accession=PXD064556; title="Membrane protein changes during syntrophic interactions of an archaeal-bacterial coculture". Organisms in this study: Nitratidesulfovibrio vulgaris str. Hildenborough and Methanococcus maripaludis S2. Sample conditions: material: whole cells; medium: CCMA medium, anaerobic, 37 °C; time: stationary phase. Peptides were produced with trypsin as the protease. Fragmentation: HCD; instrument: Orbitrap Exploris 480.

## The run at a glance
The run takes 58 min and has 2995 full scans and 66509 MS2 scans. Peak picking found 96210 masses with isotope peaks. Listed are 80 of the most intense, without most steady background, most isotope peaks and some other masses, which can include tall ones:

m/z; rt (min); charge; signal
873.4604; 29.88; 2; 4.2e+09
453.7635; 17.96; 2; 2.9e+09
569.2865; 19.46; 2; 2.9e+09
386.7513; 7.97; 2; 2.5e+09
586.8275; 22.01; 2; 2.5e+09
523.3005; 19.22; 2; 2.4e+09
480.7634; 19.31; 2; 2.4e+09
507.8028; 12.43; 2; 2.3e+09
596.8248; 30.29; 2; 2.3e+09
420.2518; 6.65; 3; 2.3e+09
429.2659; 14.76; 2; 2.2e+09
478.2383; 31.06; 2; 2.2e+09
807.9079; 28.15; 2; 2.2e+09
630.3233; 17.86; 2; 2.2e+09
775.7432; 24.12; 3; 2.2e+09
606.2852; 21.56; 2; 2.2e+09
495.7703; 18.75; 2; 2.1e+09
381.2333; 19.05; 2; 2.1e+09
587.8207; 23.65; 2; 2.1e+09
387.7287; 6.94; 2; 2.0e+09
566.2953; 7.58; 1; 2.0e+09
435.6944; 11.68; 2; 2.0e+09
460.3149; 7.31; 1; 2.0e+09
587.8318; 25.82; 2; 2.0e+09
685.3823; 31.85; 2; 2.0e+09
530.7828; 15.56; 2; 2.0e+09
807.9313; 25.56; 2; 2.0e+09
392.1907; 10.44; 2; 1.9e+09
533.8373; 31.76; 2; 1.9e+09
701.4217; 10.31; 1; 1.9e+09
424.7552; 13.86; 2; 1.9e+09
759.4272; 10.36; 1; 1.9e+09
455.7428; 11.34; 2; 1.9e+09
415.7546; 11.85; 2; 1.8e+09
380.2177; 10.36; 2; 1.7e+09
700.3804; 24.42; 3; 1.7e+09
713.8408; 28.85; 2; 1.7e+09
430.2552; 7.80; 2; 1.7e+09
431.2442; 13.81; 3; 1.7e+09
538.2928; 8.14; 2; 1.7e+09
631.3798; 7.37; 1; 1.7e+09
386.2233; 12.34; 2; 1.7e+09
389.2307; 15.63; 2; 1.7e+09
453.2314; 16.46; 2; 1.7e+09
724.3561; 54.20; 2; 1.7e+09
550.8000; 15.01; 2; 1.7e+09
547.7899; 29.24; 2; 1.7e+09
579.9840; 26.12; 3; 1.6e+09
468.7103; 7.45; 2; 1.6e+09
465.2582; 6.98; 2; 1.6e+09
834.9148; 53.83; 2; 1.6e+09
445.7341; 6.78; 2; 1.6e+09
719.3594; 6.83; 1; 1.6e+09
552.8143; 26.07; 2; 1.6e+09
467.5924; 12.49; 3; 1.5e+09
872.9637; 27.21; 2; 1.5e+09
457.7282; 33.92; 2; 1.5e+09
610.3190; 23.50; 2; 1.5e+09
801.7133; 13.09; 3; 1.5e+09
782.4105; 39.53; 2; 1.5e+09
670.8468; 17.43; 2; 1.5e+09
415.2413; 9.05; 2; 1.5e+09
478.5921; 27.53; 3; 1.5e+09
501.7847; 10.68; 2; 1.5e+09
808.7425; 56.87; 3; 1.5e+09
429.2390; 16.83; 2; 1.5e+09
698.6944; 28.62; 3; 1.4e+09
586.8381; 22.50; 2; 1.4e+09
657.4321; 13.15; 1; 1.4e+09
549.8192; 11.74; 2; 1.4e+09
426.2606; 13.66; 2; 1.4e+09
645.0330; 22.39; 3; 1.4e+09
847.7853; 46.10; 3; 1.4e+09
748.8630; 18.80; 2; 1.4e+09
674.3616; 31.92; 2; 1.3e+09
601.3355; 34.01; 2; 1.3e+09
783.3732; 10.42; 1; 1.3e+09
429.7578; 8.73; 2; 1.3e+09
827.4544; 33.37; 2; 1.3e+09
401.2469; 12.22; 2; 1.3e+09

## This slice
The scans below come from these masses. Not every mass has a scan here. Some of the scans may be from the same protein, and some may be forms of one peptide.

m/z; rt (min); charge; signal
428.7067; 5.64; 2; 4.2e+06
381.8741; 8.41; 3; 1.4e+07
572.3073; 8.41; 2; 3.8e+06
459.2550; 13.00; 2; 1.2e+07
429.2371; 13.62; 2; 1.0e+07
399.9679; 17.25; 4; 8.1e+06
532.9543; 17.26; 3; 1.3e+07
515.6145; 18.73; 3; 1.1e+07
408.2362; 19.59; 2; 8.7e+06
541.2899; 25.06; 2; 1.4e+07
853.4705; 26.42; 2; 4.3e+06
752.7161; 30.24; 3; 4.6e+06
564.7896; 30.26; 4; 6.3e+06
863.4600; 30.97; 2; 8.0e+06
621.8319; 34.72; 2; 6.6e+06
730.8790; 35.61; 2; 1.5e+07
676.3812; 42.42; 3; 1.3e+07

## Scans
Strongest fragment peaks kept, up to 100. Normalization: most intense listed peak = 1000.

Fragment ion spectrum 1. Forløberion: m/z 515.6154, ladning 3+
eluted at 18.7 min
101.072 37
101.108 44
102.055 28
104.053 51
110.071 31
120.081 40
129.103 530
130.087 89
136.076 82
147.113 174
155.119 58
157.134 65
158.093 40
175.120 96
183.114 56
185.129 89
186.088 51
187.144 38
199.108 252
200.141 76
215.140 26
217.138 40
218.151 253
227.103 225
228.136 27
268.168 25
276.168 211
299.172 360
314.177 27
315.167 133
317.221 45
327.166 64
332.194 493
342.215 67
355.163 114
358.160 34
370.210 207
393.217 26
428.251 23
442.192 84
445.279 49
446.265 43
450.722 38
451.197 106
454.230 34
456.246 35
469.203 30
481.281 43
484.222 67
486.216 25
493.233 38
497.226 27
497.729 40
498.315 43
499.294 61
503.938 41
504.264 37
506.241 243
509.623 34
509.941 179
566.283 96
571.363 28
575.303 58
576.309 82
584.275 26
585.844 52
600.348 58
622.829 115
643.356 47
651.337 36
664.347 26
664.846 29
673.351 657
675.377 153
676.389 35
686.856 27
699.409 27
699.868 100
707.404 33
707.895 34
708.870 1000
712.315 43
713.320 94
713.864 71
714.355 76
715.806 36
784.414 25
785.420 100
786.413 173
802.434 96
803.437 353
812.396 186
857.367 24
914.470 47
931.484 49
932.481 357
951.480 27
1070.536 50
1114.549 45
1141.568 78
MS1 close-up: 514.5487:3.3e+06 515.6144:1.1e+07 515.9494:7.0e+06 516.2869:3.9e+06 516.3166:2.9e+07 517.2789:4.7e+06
Matches:
- KATLYRPYFETR: very high, 99%
Source protein: Transferase (DVU_0348, Q72F66, Nitratidesulfovibrio vulgaris)
Interpreted peaks:
ion	m/z
a_1	101.11
imm. E	102.06
imm. F	120.08
imm. Y	136.08
y_1-NH3	158.09
y_1	175.12
b_2-NH3	183.11
b_2	200.14
y_2	276.17
p-NH3+++	509.94
y_8++	566.28
y_9++	622.83
y_10-H2O++	664.35
y_10-H2O++ 13C	664.85
y_10++	673.35
y_11-H2O++	699.87
y_11++	708.87
y_6	812.40
y_7-NH3	951.48

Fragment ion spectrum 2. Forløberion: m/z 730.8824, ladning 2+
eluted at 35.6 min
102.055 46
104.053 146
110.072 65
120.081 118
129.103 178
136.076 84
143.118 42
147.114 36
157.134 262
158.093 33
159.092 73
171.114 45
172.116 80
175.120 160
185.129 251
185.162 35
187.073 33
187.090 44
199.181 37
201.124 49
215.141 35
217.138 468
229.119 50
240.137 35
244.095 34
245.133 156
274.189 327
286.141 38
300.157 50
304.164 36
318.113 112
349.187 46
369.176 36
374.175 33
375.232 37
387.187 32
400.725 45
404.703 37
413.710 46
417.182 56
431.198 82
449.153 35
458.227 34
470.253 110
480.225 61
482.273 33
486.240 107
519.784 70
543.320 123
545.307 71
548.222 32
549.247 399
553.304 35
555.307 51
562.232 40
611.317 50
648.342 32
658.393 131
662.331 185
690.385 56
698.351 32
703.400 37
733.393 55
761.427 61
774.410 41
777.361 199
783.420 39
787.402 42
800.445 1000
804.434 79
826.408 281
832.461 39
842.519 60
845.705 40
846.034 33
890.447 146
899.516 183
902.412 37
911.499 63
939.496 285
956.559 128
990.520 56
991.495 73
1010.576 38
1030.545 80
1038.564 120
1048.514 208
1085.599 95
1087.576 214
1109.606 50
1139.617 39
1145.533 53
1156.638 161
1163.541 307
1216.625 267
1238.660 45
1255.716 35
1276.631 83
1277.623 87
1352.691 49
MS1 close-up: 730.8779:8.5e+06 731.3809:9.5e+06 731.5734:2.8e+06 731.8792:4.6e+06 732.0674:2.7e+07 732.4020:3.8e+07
Matches:
- MIEGMVPAAWTVR: high, 90%
Source protein: Transferase (DVU_0348, Q72F66, Nitratidesulfovibrio vulgaris)
Interpreted peaks:
ion	m/z
imm. E	102.06
imm. M	104.05
y_1-NH3	158.09
imm. W	159.09
y_1	175.12
a_2	217.14
int(PAA)	240.14
b_2	245.13
y_2	274.19
int(IEG)	300.16
int(EGM)	318.11
b_3	374.18
y_3	375.23
y_7++	400.73
int(EGMV)	417.18
b_4	431.20
b_5	562.23
y_6	703.40
y_7-NH3	783.42
y_7	800.45
y_8	899.52
y_9	1030.55
y_10	1087.58
y_11	1216.63

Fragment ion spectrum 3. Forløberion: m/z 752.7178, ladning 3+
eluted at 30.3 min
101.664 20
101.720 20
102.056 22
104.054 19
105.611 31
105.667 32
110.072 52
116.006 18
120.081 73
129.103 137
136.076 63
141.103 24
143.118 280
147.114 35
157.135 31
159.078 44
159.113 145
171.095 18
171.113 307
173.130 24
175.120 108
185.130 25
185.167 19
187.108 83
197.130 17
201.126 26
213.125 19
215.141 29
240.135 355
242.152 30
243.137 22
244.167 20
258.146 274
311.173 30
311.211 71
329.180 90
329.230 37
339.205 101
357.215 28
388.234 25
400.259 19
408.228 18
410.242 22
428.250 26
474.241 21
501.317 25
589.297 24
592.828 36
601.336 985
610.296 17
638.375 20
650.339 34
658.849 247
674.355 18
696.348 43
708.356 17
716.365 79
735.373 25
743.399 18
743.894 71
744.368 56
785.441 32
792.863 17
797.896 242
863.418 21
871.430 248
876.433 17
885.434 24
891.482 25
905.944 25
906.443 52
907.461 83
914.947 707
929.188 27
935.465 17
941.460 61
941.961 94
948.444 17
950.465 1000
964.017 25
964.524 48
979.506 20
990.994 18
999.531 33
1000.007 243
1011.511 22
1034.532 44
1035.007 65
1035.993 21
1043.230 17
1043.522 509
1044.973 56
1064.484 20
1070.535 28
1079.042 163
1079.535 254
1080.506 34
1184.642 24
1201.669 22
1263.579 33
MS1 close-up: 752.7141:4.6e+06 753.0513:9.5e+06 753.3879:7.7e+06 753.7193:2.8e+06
Matches:
- VASVASFYDDPYRFHLAAAR: very high, 99%
Source protein: Transferase (DVU_0348, Q72F66, Nitratidesulfovibrio vulgaris)
Interpreted peaks:
ion	m/z
imm. H	110.07
imm. F	120.08
imm. Y	136.08
a_2	143.12
int(LA-CO)	157.14
int(AS)	159.08
int(SV-CO)	159.11
b_2	171.11
y_1	175.12
int(LA)	185.13
int(SV)	187.11
b_3-H2O	240.14
b_3	258.15
b_4-H2O	339.21
b_4	357.22
y_4	388.23
a_5	400.26
b_5-H2O	410.24
b_5	428.25
y_5	501.32
y_10-NH3++	592.83
y_10++	601.34
y_6	638.38
y_11-NH3++	650.34
y_11++	658.85
y_12++	716.37
y_7	785.44
y_13++	797.90
y_14++	871.43
y_15-H2O++	905.94
y_15-H2O++ 13C	906.44
y_15++	914.95
y_16-H2O++	941.46
y_16-NH3++	941.96
y_16++	950.47
y_17-H2O++	990.99
y_17++	1000.01
y_18-NH3++	1035.01
y_18++	1043.52
y_19++	1079.04
y_19++ 13C	1079.54
y_10-NH3	1184.64
y_10	1201.67

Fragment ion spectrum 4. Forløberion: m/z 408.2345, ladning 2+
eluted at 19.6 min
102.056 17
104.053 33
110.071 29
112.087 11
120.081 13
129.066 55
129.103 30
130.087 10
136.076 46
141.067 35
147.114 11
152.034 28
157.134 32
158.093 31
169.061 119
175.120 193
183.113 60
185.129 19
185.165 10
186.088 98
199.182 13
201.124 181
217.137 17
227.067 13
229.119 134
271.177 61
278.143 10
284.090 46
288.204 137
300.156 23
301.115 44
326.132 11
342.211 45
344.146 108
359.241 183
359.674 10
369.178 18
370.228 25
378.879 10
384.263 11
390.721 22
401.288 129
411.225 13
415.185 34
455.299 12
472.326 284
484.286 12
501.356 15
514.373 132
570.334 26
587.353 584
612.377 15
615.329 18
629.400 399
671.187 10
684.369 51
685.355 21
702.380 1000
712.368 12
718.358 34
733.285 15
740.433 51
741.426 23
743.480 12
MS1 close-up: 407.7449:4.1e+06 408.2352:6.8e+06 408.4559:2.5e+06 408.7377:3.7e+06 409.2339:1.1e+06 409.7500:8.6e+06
Matches:
- IDDIALR: high, 90%
Source protein: Transferase (DVU_0348, Q72F66, Nitratidesulfovibrio vulgaris)
Interpreted peaks:
ion	m/z
imm. R-NH3	112.09
int(IA-CO)	157.13
y_1-NH3	158.09
y_1	175.12
int(IA)	185.13
a_2	201.12
b_2	229.12
y_2-NH3	271.18
y_2	288.20
int(DIA)	300.16
b_3-H2O	326.13
y_3-NH3	342.21
b_3	344.15
y_3	359.24
int(DDIA)	415.19
y_4-NH3	455.30
y_4	472.33
y_5	587.35
y_6-H2O	684.37
y_6-NH3	685.36
y_6	702.38
Apparently also in the isolation window: GQDLILR (2+), giving b_2 186.09, b_3 301.12, y_3 401.29, y_4 514.37, y_5 629.40

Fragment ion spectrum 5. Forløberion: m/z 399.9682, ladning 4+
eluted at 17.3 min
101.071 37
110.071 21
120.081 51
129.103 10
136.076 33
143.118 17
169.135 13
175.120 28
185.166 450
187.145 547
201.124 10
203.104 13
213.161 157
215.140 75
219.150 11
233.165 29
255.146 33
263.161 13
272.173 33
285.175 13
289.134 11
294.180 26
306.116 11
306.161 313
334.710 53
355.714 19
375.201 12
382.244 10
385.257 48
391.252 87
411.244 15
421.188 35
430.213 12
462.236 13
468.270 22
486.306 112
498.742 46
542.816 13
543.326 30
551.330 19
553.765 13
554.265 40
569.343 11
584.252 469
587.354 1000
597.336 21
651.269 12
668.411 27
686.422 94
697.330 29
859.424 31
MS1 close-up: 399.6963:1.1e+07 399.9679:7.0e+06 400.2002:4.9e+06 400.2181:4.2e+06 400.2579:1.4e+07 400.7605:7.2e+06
Matches:
- LVFIQHGGNYGHVR: high, 90%
Source protein: Transferase (DVU_0348, Q72F66, Nitratidesulfovibrio vulgaris)
Interpreted peaks:
ion	m/z
imm. Q	101.07
imm. H	110.07
imm. F	120.08
imm. Y	136.08
y_1	175.12
a_2	185.17
b_2	213.16
y_3	411.24
y_8++	430.21
y_12+++	462.24
y_4	468.27
y_9++	498.74
y_10-NH3++	554.27
y_8	859.42
Apparently also in the isolation window: LVTTLPR (2+), giving y_2 272.17, y_3 385.26, y_4 486.31, y_5 587.35, y_6 686.42

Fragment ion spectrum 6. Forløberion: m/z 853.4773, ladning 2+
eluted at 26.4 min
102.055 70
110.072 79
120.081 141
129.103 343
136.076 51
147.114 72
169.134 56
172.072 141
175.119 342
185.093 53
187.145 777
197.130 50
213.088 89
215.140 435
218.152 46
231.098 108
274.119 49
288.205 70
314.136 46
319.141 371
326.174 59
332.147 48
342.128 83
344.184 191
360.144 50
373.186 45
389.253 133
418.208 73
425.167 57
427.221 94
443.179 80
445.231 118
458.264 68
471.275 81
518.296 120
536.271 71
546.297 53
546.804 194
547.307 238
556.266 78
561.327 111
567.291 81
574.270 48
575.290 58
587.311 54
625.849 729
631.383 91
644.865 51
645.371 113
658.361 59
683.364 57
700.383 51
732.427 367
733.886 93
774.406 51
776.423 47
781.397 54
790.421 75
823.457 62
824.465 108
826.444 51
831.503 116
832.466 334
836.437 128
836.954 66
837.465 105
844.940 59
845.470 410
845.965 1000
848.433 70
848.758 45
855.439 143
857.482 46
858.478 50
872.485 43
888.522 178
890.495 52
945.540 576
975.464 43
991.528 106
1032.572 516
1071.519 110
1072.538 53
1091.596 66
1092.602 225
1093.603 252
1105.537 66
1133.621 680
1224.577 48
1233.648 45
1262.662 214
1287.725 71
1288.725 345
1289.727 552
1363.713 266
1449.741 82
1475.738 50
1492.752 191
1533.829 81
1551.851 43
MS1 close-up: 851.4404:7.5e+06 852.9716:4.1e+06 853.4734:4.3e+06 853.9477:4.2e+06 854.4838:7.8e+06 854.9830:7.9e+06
Matches:
- GNFVPVPHAQLQELR as its M+1 isotope: very low, 30%
Source protein: Transferase (DVU_0348, Q72F66, Nitratidesulfovibrio vulgaris), if the peptide is right
Interpreted peaks:
ion	m/z
imm. E	102.06
imm. H	110.07
imm. F	120.08
b_2	172.07
y_1	175.12
y_2	288.21
b_3	319.14
b_4	418.21
y_9++	546.30
y_9++ 13C	546.80
y_9++ 13C2	547.31
y_14++	824.47
b_8	848.43
y_7	857.48
y_7 13C	858.48
y_9	1091.60
y_9 13C	1092.60
y_9 13C2	1093.60
y_11	1287.73
y_11 13C	1288.73
y_13	1533.83

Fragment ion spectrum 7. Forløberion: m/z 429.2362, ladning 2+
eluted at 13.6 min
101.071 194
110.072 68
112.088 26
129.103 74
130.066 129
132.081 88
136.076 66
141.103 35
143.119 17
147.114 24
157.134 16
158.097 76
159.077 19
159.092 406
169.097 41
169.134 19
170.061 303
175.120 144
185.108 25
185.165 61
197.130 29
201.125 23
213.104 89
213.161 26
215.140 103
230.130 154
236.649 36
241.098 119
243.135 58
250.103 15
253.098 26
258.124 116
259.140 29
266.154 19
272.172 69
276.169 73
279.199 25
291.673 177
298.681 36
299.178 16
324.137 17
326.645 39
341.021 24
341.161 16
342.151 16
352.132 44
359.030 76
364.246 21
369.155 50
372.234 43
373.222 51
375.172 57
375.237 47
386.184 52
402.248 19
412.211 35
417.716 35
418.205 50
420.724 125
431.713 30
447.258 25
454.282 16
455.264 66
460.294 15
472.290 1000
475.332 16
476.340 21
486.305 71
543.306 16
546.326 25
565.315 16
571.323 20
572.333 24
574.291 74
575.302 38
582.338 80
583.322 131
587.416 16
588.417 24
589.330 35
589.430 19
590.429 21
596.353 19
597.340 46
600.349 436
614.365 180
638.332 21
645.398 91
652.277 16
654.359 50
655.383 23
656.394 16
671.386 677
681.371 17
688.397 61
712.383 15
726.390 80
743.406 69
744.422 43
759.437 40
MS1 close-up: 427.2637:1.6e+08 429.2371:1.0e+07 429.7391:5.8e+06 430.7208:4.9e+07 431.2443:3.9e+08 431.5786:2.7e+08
Matches:
- WAQPVTR: very high, 99%
Source protein: Transferase (DVU_0348, Q72F66, Nitratidesulfovibrio vulgaris)
Interpreted peaks:
ion	m/z
imm. Q	101.07
imm. R-NH3	112.09
imm. W	159.09
int(PV-CO)	169.13
y_1	175.12
int(PV)	197.13
int(VT)	201.13
a_2	230.13
y_4++	236.65
b_2	258.12
y_2-NH3	259.14
y_2	276.17
y_5-H2O++	291.67
b_3-NH3	369.16
y_3	375.24
b_3	386.18
p-NH3++	420.72
y_4-H2O	454.28
y_4-NH3	455.26
y_4	472.29
y_5-H2O	582.34
y_5-NH3	583.32
y_5	600.35
y_6-NH3	654.36
y_6	671.39
Apparently also in the isolation window: LEQLTPR (2+), giving b_2 243.14, y_2 272.17, y_3 373.22, y_4 486.31, y_5 614.37, y_6 743.41

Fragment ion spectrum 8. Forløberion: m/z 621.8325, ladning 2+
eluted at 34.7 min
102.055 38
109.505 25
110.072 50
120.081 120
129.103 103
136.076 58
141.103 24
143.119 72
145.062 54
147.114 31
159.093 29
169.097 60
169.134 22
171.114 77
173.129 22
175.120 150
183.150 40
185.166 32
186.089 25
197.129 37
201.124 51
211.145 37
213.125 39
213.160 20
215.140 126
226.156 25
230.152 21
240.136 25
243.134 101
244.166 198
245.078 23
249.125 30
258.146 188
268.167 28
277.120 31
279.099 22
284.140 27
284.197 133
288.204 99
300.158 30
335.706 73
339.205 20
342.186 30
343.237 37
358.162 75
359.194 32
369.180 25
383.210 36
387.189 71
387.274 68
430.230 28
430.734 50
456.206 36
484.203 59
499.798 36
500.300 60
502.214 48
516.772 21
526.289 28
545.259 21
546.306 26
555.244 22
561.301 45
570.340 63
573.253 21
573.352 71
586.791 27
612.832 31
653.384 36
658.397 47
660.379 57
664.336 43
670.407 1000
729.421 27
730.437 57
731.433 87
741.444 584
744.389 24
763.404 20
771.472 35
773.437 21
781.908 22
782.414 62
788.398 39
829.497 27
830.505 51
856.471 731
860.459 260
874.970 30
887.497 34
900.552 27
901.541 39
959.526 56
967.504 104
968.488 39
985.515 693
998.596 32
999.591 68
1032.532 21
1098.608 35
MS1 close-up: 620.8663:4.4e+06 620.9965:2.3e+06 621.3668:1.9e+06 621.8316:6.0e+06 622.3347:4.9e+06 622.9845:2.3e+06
Matches:
- SGLEDAPWVLR: very high, 99%
Source protein: Transferase (DVU_0348, Q72F66, Nitratidesulfovibrio vulgaris)
Interpreted peaks:
ion	m/z
imm. E	102.06
int(AP-CO)	141.10
int(GL-CO)	143.12
b_2	145.06
imm. W	159.09
int(AP)	169.10
int(GL)	171.11
y_1	175.12
int(VL-CO)	185.17
int(VL)	213.16
int(LE-CO)	215.14
a_3	230.15
b_3-H2O	240.14
int(LE)	243.13
int(ED)	245.08
b_3	258.15
int(PW)	284.14
y_2	288.20
int(GLE)	300.16
y_5++	335.71
int(LED)	358.16
a_4	359.19
b_4-H2O	369.18
int(PWV)	383.21
b_4	387.19
y_3	387.27
b_5-H2O	484.20
b_5	502.21
a_6	545.26
b_6-H2O	555.24
b_6	573.25
y_4	573.35
y_5-NH3	653.38
y_5	670.41
y_6	741.44
y_7	856.47
y_8-H2O	967.50
y_8-NH3	968.49
y_8	985.52
y_9	1098.61

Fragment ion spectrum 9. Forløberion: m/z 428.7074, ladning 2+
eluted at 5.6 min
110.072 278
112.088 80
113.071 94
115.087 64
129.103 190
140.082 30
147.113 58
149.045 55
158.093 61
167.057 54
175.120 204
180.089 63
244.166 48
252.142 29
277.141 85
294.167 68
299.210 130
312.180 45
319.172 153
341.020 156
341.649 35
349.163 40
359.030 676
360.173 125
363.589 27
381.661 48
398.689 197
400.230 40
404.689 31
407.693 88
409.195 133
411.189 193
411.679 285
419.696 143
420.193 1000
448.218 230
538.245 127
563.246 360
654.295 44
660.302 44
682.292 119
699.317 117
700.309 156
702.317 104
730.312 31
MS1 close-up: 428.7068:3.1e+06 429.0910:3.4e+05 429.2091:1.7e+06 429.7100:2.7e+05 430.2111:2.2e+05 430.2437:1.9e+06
Matches:
- HRDESGR: very high, 99%
Source protein: Transferase (DVU_0348, Q72F66, Nitratidesulfovibrio vulgaris)
Interpreted peaks:
ion	m/z
imm. H	110.07
imm. R-NH3	112.09
y_1-NH3	158.09
y_1	175.12
b_2-NH3	277.14
b_2	294.17
y_3	319.17
b_6++	341.65
y_6++	360.17
b_3	409.20
p-H2O++	419.70
p-NH3++	420.19
y_4	448.22
b_4	538.25
y_5	563.25
a_6	654.30
b_6	682.29
y_6-NH3	702.32

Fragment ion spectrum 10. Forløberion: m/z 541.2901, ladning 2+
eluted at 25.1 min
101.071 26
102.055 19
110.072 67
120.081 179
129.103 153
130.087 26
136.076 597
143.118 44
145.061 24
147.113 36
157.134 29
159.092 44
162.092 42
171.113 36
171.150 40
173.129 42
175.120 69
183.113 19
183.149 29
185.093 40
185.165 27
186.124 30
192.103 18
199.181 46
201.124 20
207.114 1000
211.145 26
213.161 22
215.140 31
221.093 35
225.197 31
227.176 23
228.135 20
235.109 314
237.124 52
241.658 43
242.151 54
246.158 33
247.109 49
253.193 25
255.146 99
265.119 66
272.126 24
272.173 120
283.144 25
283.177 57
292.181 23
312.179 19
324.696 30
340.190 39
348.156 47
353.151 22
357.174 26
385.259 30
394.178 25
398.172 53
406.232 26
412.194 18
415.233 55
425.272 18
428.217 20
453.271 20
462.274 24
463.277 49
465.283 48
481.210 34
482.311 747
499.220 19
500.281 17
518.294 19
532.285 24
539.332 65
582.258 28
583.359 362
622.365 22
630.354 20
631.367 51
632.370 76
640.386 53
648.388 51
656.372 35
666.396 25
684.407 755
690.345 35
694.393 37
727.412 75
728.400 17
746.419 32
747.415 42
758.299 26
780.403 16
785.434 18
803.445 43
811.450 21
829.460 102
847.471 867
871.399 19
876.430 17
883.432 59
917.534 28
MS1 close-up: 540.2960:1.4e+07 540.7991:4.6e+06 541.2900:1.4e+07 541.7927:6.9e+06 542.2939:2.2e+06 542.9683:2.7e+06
Matches:
- SFYTTPLPR: very high, 99%
Source protein: Transferase (DVU_0348, Q72F66, Nitratidesulfovibrio vulgaris)
Interpreted peaks:
ion	m/z
imm. F	120.08
imm. Y	136.08
y_1	175.12
int(PL-CO)	183.15
a_2	207.11
int(PL)	211.15
b_2	235.11
int(YT-CO)	237.12
y_4++	241.66
int(YT-H2O)	247.11
y_2-NH3	255.15
int(YT)	265.12
y_2	272.17
y_5-H2O++	283.18
y_5++	292.18
y_3	385.26
b_3	398.17
y_7-H2O++	415.23
y_4-NH3	465.28
b_4-H2O	481.21
y_4	482.31
b_4	499.22
p-H2O++	532.29
b_5-H2O	582.26
y_5	583.36
y_6-H2O	666.40
y_6	684.41
y_7-H2O	829.46
y_7	847.47

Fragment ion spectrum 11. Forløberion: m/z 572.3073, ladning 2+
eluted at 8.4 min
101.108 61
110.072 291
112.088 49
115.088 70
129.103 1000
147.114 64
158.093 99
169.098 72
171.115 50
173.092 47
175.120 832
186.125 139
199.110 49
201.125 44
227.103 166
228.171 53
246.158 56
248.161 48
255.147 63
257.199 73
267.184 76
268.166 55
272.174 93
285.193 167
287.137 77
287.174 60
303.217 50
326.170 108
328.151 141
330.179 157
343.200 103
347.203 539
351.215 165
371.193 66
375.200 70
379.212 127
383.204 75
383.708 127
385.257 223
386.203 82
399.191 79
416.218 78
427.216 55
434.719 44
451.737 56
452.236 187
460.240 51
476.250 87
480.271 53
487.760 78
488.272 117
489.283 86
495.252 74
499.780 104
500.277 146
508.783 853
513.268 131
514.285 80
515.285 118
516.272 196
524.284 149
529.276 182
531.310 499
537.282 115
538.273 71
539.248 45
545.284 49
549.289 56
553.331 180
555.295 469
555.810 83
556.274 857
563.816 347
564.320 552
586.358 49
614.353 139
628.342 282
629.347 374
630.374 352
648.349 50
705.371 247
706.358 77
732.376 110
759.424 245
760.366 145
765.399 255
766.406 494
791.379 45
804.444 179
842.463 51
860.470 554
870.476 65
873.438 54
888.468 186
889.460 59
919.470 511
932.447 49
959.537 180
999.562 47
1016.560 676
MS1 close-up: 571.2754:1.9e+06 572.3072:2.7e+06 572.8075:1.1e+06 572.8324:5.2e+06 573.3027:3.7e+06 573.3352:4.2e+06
Matches:
- LGAHHGADLPR: very high, 99%
Source protein: Transferase (DVU_0348, Q72F66, Nitratidesulfovibrio vulgaris)
Interpreted peaks:
ion	m/z
imm. H	110.07
imm. R-NH3	112.09
y_1-NH3	158.09
b_2	171.12
y_1	175.12
y_2-NH3	255.15
y_2	272.17
a_4	351.22
b_4	379.21
y_7++	383.20
y_3	385.26
y_8++	451.74
b_10-H2O++	476.25
a_5	488.27
y_4	500.28
b_5	516.27
y_6	628.34
y_7	765.40
Apparently also in the isolation window: KGVTEVPMRK (2+), giving y_1 147.11, b_2 186.13, b_3 285.19, y_2 303.22, b_5 515.29, y_4 531.31, b_6 614.35, y_5 630.37, y_6 759.42, y_7 860.47, y_8 959.54, y_9 1016.56

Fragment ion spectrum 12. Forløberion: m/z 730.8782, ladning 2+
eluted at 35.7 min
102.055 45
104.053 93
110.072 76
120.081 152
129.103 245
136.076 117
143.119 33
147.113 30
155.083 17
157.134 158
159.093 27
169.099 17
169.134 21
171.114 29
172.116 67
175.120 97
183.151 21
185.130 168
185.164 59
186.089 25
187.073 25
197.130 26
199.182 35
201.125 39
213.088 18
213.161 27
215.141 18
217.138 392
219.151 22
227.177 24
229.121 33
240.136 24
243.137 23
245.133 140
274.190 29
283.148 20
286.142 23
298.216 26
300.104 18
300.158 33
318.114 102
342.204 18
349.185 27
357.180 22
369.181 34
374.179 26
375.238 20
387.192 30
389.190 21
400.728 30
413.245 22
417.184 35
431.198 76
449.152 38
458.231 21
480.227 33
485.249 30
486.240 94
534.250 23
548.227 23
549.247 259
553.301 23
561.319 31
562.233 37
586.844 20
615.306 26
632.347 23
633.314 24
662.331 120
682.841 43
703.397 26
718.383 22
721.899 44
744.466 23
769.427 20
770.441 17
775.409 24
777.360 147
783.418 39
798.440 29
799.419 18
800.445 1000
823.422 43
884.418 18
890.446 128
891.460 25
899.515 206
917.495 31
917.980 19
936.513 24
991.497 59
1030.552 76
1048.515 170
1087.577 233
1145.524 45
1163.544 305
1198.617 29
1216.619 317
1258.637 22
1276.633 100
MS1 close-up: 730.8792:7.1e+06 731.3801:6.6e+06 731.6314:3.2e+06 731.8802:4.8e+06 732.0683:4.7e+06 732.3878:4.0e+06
The same precursor as scan 2 and at about the same time. Recurring here: scan 2's y_3, y_6, y_7, y_7++, y_8, y_9, y_10 and y_11.
Matches:
- MIEGMVPAAWTVR: very high, 99%
Source protein: Transferase (DVU_0348, Q72F66, Nitratidesulfovibrio vulgaris)
Interpreted peaks:
ion	m/z
imm. E	102.06
imm. M	104.05
imm. W	159.09
int(PA)	169.10
int(VP-CO)	169.13
y_1	175.12
int(EG)	187.07
int(VP)	197.13
int(TV)	201.13
int(IE-CO)	215.14
a_2	217.14
int(PAA)	240.14
int(IE)	243.14
b_2	245.13
y_2	274.19
int(EGM-H2O)	300.10
int(IEG)	300.16
int(EGM)	318.11
b_3	374.18
y_3	375.24
y_7++	400.73
int(EGMV)	417.18
b_4	431.20
y_4	561.32
b_5	562.23
y_5	632.35
y_6	703.40
y_7-NH3	783.42
y_7	800.45
y_8	899.52
y_9	1030.55
y_10	1087.58
y_11-H2O	1198.62
y_11	1216.62

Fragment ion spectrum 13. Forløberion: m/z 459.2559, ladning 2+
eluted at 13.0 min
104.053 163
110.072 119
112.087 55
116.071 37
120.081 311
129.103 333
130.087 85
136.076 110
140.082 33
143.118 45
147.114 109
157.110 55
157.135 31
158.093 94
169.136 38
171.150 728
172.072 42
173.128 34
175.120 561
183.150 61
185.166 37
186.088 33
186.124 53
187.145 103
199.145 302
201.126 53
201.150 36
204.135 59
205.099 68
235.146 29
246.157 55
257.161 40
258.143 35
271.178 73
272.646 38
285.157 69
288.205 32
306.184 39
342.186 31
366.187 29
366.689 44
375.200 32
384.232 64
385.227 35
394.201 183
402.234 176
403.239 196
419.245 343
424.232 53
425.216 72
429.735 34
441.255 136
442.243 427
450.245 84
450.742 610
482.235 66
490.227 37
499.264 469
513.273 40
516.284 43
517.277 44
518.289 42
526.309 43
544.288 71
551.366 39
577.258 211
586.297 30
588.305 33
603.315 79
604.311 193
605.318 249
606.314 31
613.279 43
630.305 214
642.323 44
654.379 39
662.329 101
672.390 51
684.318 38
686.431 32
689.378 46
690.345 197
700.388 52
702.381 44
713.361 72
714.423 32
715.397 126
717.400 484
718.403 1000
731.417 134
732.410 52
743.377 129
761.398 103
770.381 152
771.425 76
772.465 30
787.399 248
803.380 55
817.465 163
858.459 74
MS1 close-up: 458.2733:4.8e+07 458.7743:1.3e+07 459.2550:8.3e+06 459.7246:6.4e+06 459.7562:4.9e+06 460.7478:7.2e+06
Matches:
- RVQDMLR: very high, 99%
Source protein: Transferase (DVU_0348, Q72F66, Nitratidesulfovibrio vulgaris)
Interpreted peaks:
ion	m/z
imm. M	104.05
imm. R-NH3	112.09
y_1-H2O	157.11
y_1-NH3	158.09
y_1	175.12
y_2-NH3	271.18
y_2	288.21
b_3	384.23
y_3	419.25
p-H2O++	450.25
p-NH3++	450.74
b_4-NH3	482.24
b_4	499.26
b_5-NH3	613.28
b_5	630.31
y_5	662.33
y_6	761.40
Apparently also in the isolation window: MPLSDEAR (2+), giving y_2 246.16, b_3 342.19, y_3 375.20, y_4 490.23, y_5 577.26, y_6 690.35, y_7 787.40

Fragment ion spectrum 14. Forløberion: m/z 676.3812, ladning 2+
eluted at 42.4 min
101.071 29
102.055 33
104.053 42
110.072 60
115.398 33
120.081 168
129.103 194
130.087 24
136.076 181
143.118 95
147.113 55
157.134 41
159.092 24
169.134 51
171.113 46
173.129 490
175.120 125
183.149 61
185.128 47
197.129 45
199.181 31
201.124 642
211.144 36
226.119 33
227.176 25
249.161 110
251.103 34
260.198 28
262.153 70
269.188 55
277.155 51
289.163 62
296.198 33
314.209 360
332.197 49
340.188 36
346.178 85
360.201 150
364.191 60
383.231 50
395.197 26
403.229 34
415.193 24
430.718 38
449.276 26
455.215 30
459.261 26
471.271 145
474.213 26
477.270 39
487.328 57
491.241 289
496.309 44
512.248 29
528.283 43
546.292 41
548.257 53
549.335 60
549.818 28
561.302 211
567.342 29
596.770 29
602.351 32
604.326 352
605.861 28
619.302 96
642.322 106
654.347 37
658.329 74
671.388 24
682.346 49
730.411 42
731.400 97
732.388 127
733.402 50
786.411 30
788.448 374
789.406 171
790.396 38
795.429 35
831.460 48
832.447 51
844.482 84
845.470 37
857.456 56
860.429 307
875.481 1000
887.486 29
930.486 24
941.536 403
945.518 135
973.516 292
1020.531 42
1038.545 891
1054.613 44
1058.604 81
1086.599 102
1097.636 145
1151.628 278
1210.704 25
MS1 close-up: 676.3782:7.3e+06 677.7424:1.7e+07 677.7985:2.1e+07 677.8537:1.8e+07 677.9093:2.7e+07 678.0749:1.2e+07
Matches:
- SLLYSLALMANR: very high, 99%
Source protein: Transferase (DVU_0348, Q72F66, Nitratidesulfovibrio vulgaris)
Interpreted peaks:
ion	m/z
imm. M	104.05
imm. Y	136.08
int(LA-CO)	157.13
a_2	173.13
y_1	175.12
int(LA)	185.13
int(LL-CO)	199.18
b_2	201.12
int(LL)	227.18
int(LY-CO)	249.16
int(YS)	251.10
int(LY)	277.16
y_2	289.16
b_3-H2O	296.20
b_3	314.21
y_3	360.20
a_4	449.28
b_4-H2O	459.26
y_4-NH3	474.21
b_4	477.27
y_4	491.24
b_5-H2O	546.29
y_5	604.33
b_7-H2O	730.41
y_7	788.45
y_8	875.48
y_9-H2O	1020.53
y_9	1038.55
y_10	1151.63
Apparently also in the isolation window: RGLEGEFALLPLEDGGLLK (3+), giving y_1 147.11, y_2 260.20, y_5 487.33, y_6 602.35, b_6 642.32, y_7 731.40, y_8 844.48, b_8 860.43, y_9 941.54, b_9 973.52, y_10 1054.61, b_10 1086.60

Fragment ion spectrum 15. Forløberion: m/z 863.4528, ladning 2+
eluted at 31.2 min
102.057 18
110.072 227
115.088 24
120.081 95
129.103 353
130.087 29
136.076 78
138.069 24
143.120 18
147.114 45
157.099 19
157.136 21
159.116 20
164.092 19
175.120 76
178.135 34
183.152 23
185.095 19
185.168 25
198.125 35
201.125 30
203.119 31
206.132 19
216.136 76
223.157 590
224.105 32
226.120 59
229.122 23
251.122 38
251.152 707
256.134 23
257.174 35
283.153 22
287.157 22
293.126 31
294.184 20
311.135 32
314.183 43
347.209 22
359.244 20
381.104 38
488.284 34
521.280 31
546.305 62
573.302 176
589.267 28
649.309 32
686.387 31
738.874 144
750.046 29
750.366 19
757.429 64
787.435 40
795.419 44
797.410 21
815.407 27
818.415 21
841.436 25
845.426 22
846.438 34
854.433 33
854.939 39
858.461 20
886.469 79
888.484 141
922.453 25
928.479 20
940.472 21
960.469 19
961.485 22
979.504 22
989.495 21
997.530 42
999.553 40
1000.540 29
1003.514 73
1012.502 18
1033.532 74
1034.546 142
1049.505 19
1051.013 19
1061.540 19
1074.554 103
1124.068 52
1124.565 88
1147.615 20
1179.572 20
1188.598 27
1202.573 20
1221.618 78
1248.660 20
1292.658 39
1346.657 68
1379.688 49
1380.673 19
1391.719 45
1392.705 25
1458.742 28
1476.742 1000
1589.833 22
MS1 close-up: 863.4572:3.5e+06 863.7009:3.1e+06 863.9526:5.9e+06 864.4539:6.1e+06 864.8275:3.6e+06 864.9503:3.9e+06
Matches: no peptide assigned

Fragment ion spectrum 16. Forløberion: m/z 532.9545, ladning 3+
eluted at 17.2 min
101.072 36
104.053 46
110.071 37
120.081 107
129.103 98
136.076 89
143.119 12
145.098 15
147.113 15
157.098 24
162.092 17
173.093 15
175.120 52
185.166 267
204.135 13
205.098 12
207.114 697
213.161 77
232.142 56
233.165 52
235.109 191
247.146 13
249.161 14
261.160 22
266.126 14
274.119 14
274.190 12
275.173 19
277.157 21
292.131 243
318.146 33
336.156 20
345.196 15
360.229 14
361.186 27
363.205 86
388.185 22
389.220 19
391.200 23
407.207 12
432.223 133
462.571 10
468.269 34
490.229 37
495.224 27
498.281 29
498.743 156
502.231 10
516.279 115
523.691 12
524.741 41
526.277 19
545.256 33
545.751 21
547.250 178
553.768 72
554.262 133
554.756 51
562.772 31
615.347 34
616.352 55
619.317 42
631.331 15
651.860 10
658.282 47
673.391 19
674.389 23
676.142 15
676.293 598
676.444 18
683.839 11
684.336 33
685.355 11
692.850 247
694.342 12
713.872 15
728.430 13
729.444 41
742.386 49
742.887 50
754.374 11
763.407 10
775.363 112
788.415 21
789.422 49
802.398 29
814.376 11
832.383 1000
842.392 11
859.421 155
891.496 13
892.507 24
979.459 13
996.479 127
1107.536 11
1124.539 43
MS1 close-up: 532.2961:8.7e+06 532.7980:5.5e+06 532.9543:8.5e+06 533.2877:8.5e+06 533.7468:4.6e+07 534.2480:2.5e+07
The same neutral mass as scan 5, at another charge and at about the same time. Recurring here: that scan's b_2, y_1, y_4, y_8 and y_9++.
Matches:
- LVFIQHGGNYGHVR: very high, 99%
Source protein: Transferase (DVU_0348, Q72F66, Nitratidesulfovibrio vulgaris)
Interpreted peaks:
ion	m/z
imm. Q	101.07
imm. H	110.07
imm. F	120.08
imm. Y	136.08
y_1	175.12
a_2	185.17
b_2	213.16
y_2	274.19
b_3	360.23
int(FIQ)	389.22
y_4	468.27
y_9-NH3++	490.23
y_9++	498.74
int(FIQH)	526.28
y_10-NH3++	554.26
y_10++	562.77
y_11++	619.32
y_5	631.33
y_12-NH3++	684.34
y_12++	692.85
y_13++	742.39
y_13++ 13C	742.89
y_7	802.40
y_8-NH3	842.39
y_8	859.42
y_9-NH3	979.46
y_9	996.48
y_10	1124.54
Apparently also in the isolation window: SFGVEDAEGR (2+), giving y_2 232.14, b_2 235.11, b_3 292.13, y_3 361.19, b_4 391.20, y_4 432.22, y_5 547.25, y_6 676.29, y_7 775.36, y_8 832.38

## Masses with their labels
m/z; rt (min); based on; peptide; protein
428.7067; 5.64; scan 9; HRDESGR; Transferase (Q72F66)
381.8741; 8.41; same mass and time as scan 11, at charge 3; LGAHHGADLPR; Transferase (Q72F66)
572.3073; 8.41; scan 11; LGAHHGADLPR; Transferase (Q72F66)
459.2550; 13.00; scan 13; RVQDMLR; Transferase (Q72F66)
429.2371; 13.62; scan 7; WAQPVTR; Transferase (Q72F66)
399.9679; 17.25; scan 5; LVFIQHGGNYGHVR; Transferase (Q72F66)
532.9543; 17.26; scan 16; LVFIQHGGNYGHVR; Transferase (Q72F66)
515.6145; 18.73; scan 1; KATLYRPYFETR; Transferase (Q72F66)
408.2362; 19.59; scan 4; IDDIALR; Transferase (Q72F66)
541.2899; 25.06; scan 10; SFYTTPLPR; Transferase (Q72F66)
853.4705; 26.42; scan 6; GNFVPVPHAQLQELR as its M+1 isotope (only a guess); Transferase (Q72F66), if the peptide is right
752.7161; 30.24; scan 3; VASVASFYDDPYRFHLAAAR; Transferase (Q72F66)
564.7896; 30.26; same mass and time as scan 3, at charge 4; VASVASFYDDPYRFHLAAAR; Transferase (Q72F66)
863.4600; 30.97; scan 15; not assigned; -
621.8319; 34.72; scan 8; SGLEDAPWVLR; Transferase (Q72F66)
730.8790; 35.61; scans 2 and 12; MIEGMVPAAWTVR; Transferase (Q72F66)
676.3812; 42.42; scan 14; SLLYSLALMANR; Transferase (Q72F66)

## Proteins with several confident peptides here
- Scans 1, 2, 3, 4, 5, 7, 8, 9, 10, 11, 12, 13, 14 and 16: 12 peptides of Transferase (DVU_0348, Q72F66, Nitratidesulfovibrio vulgaris). These scans cover residues 85-102, 126-132, 176-195, 228-239, 273-281, 293-312, 318-331, 376-382 and 426-448 of its 574 residues. Scan 6 may belong here too.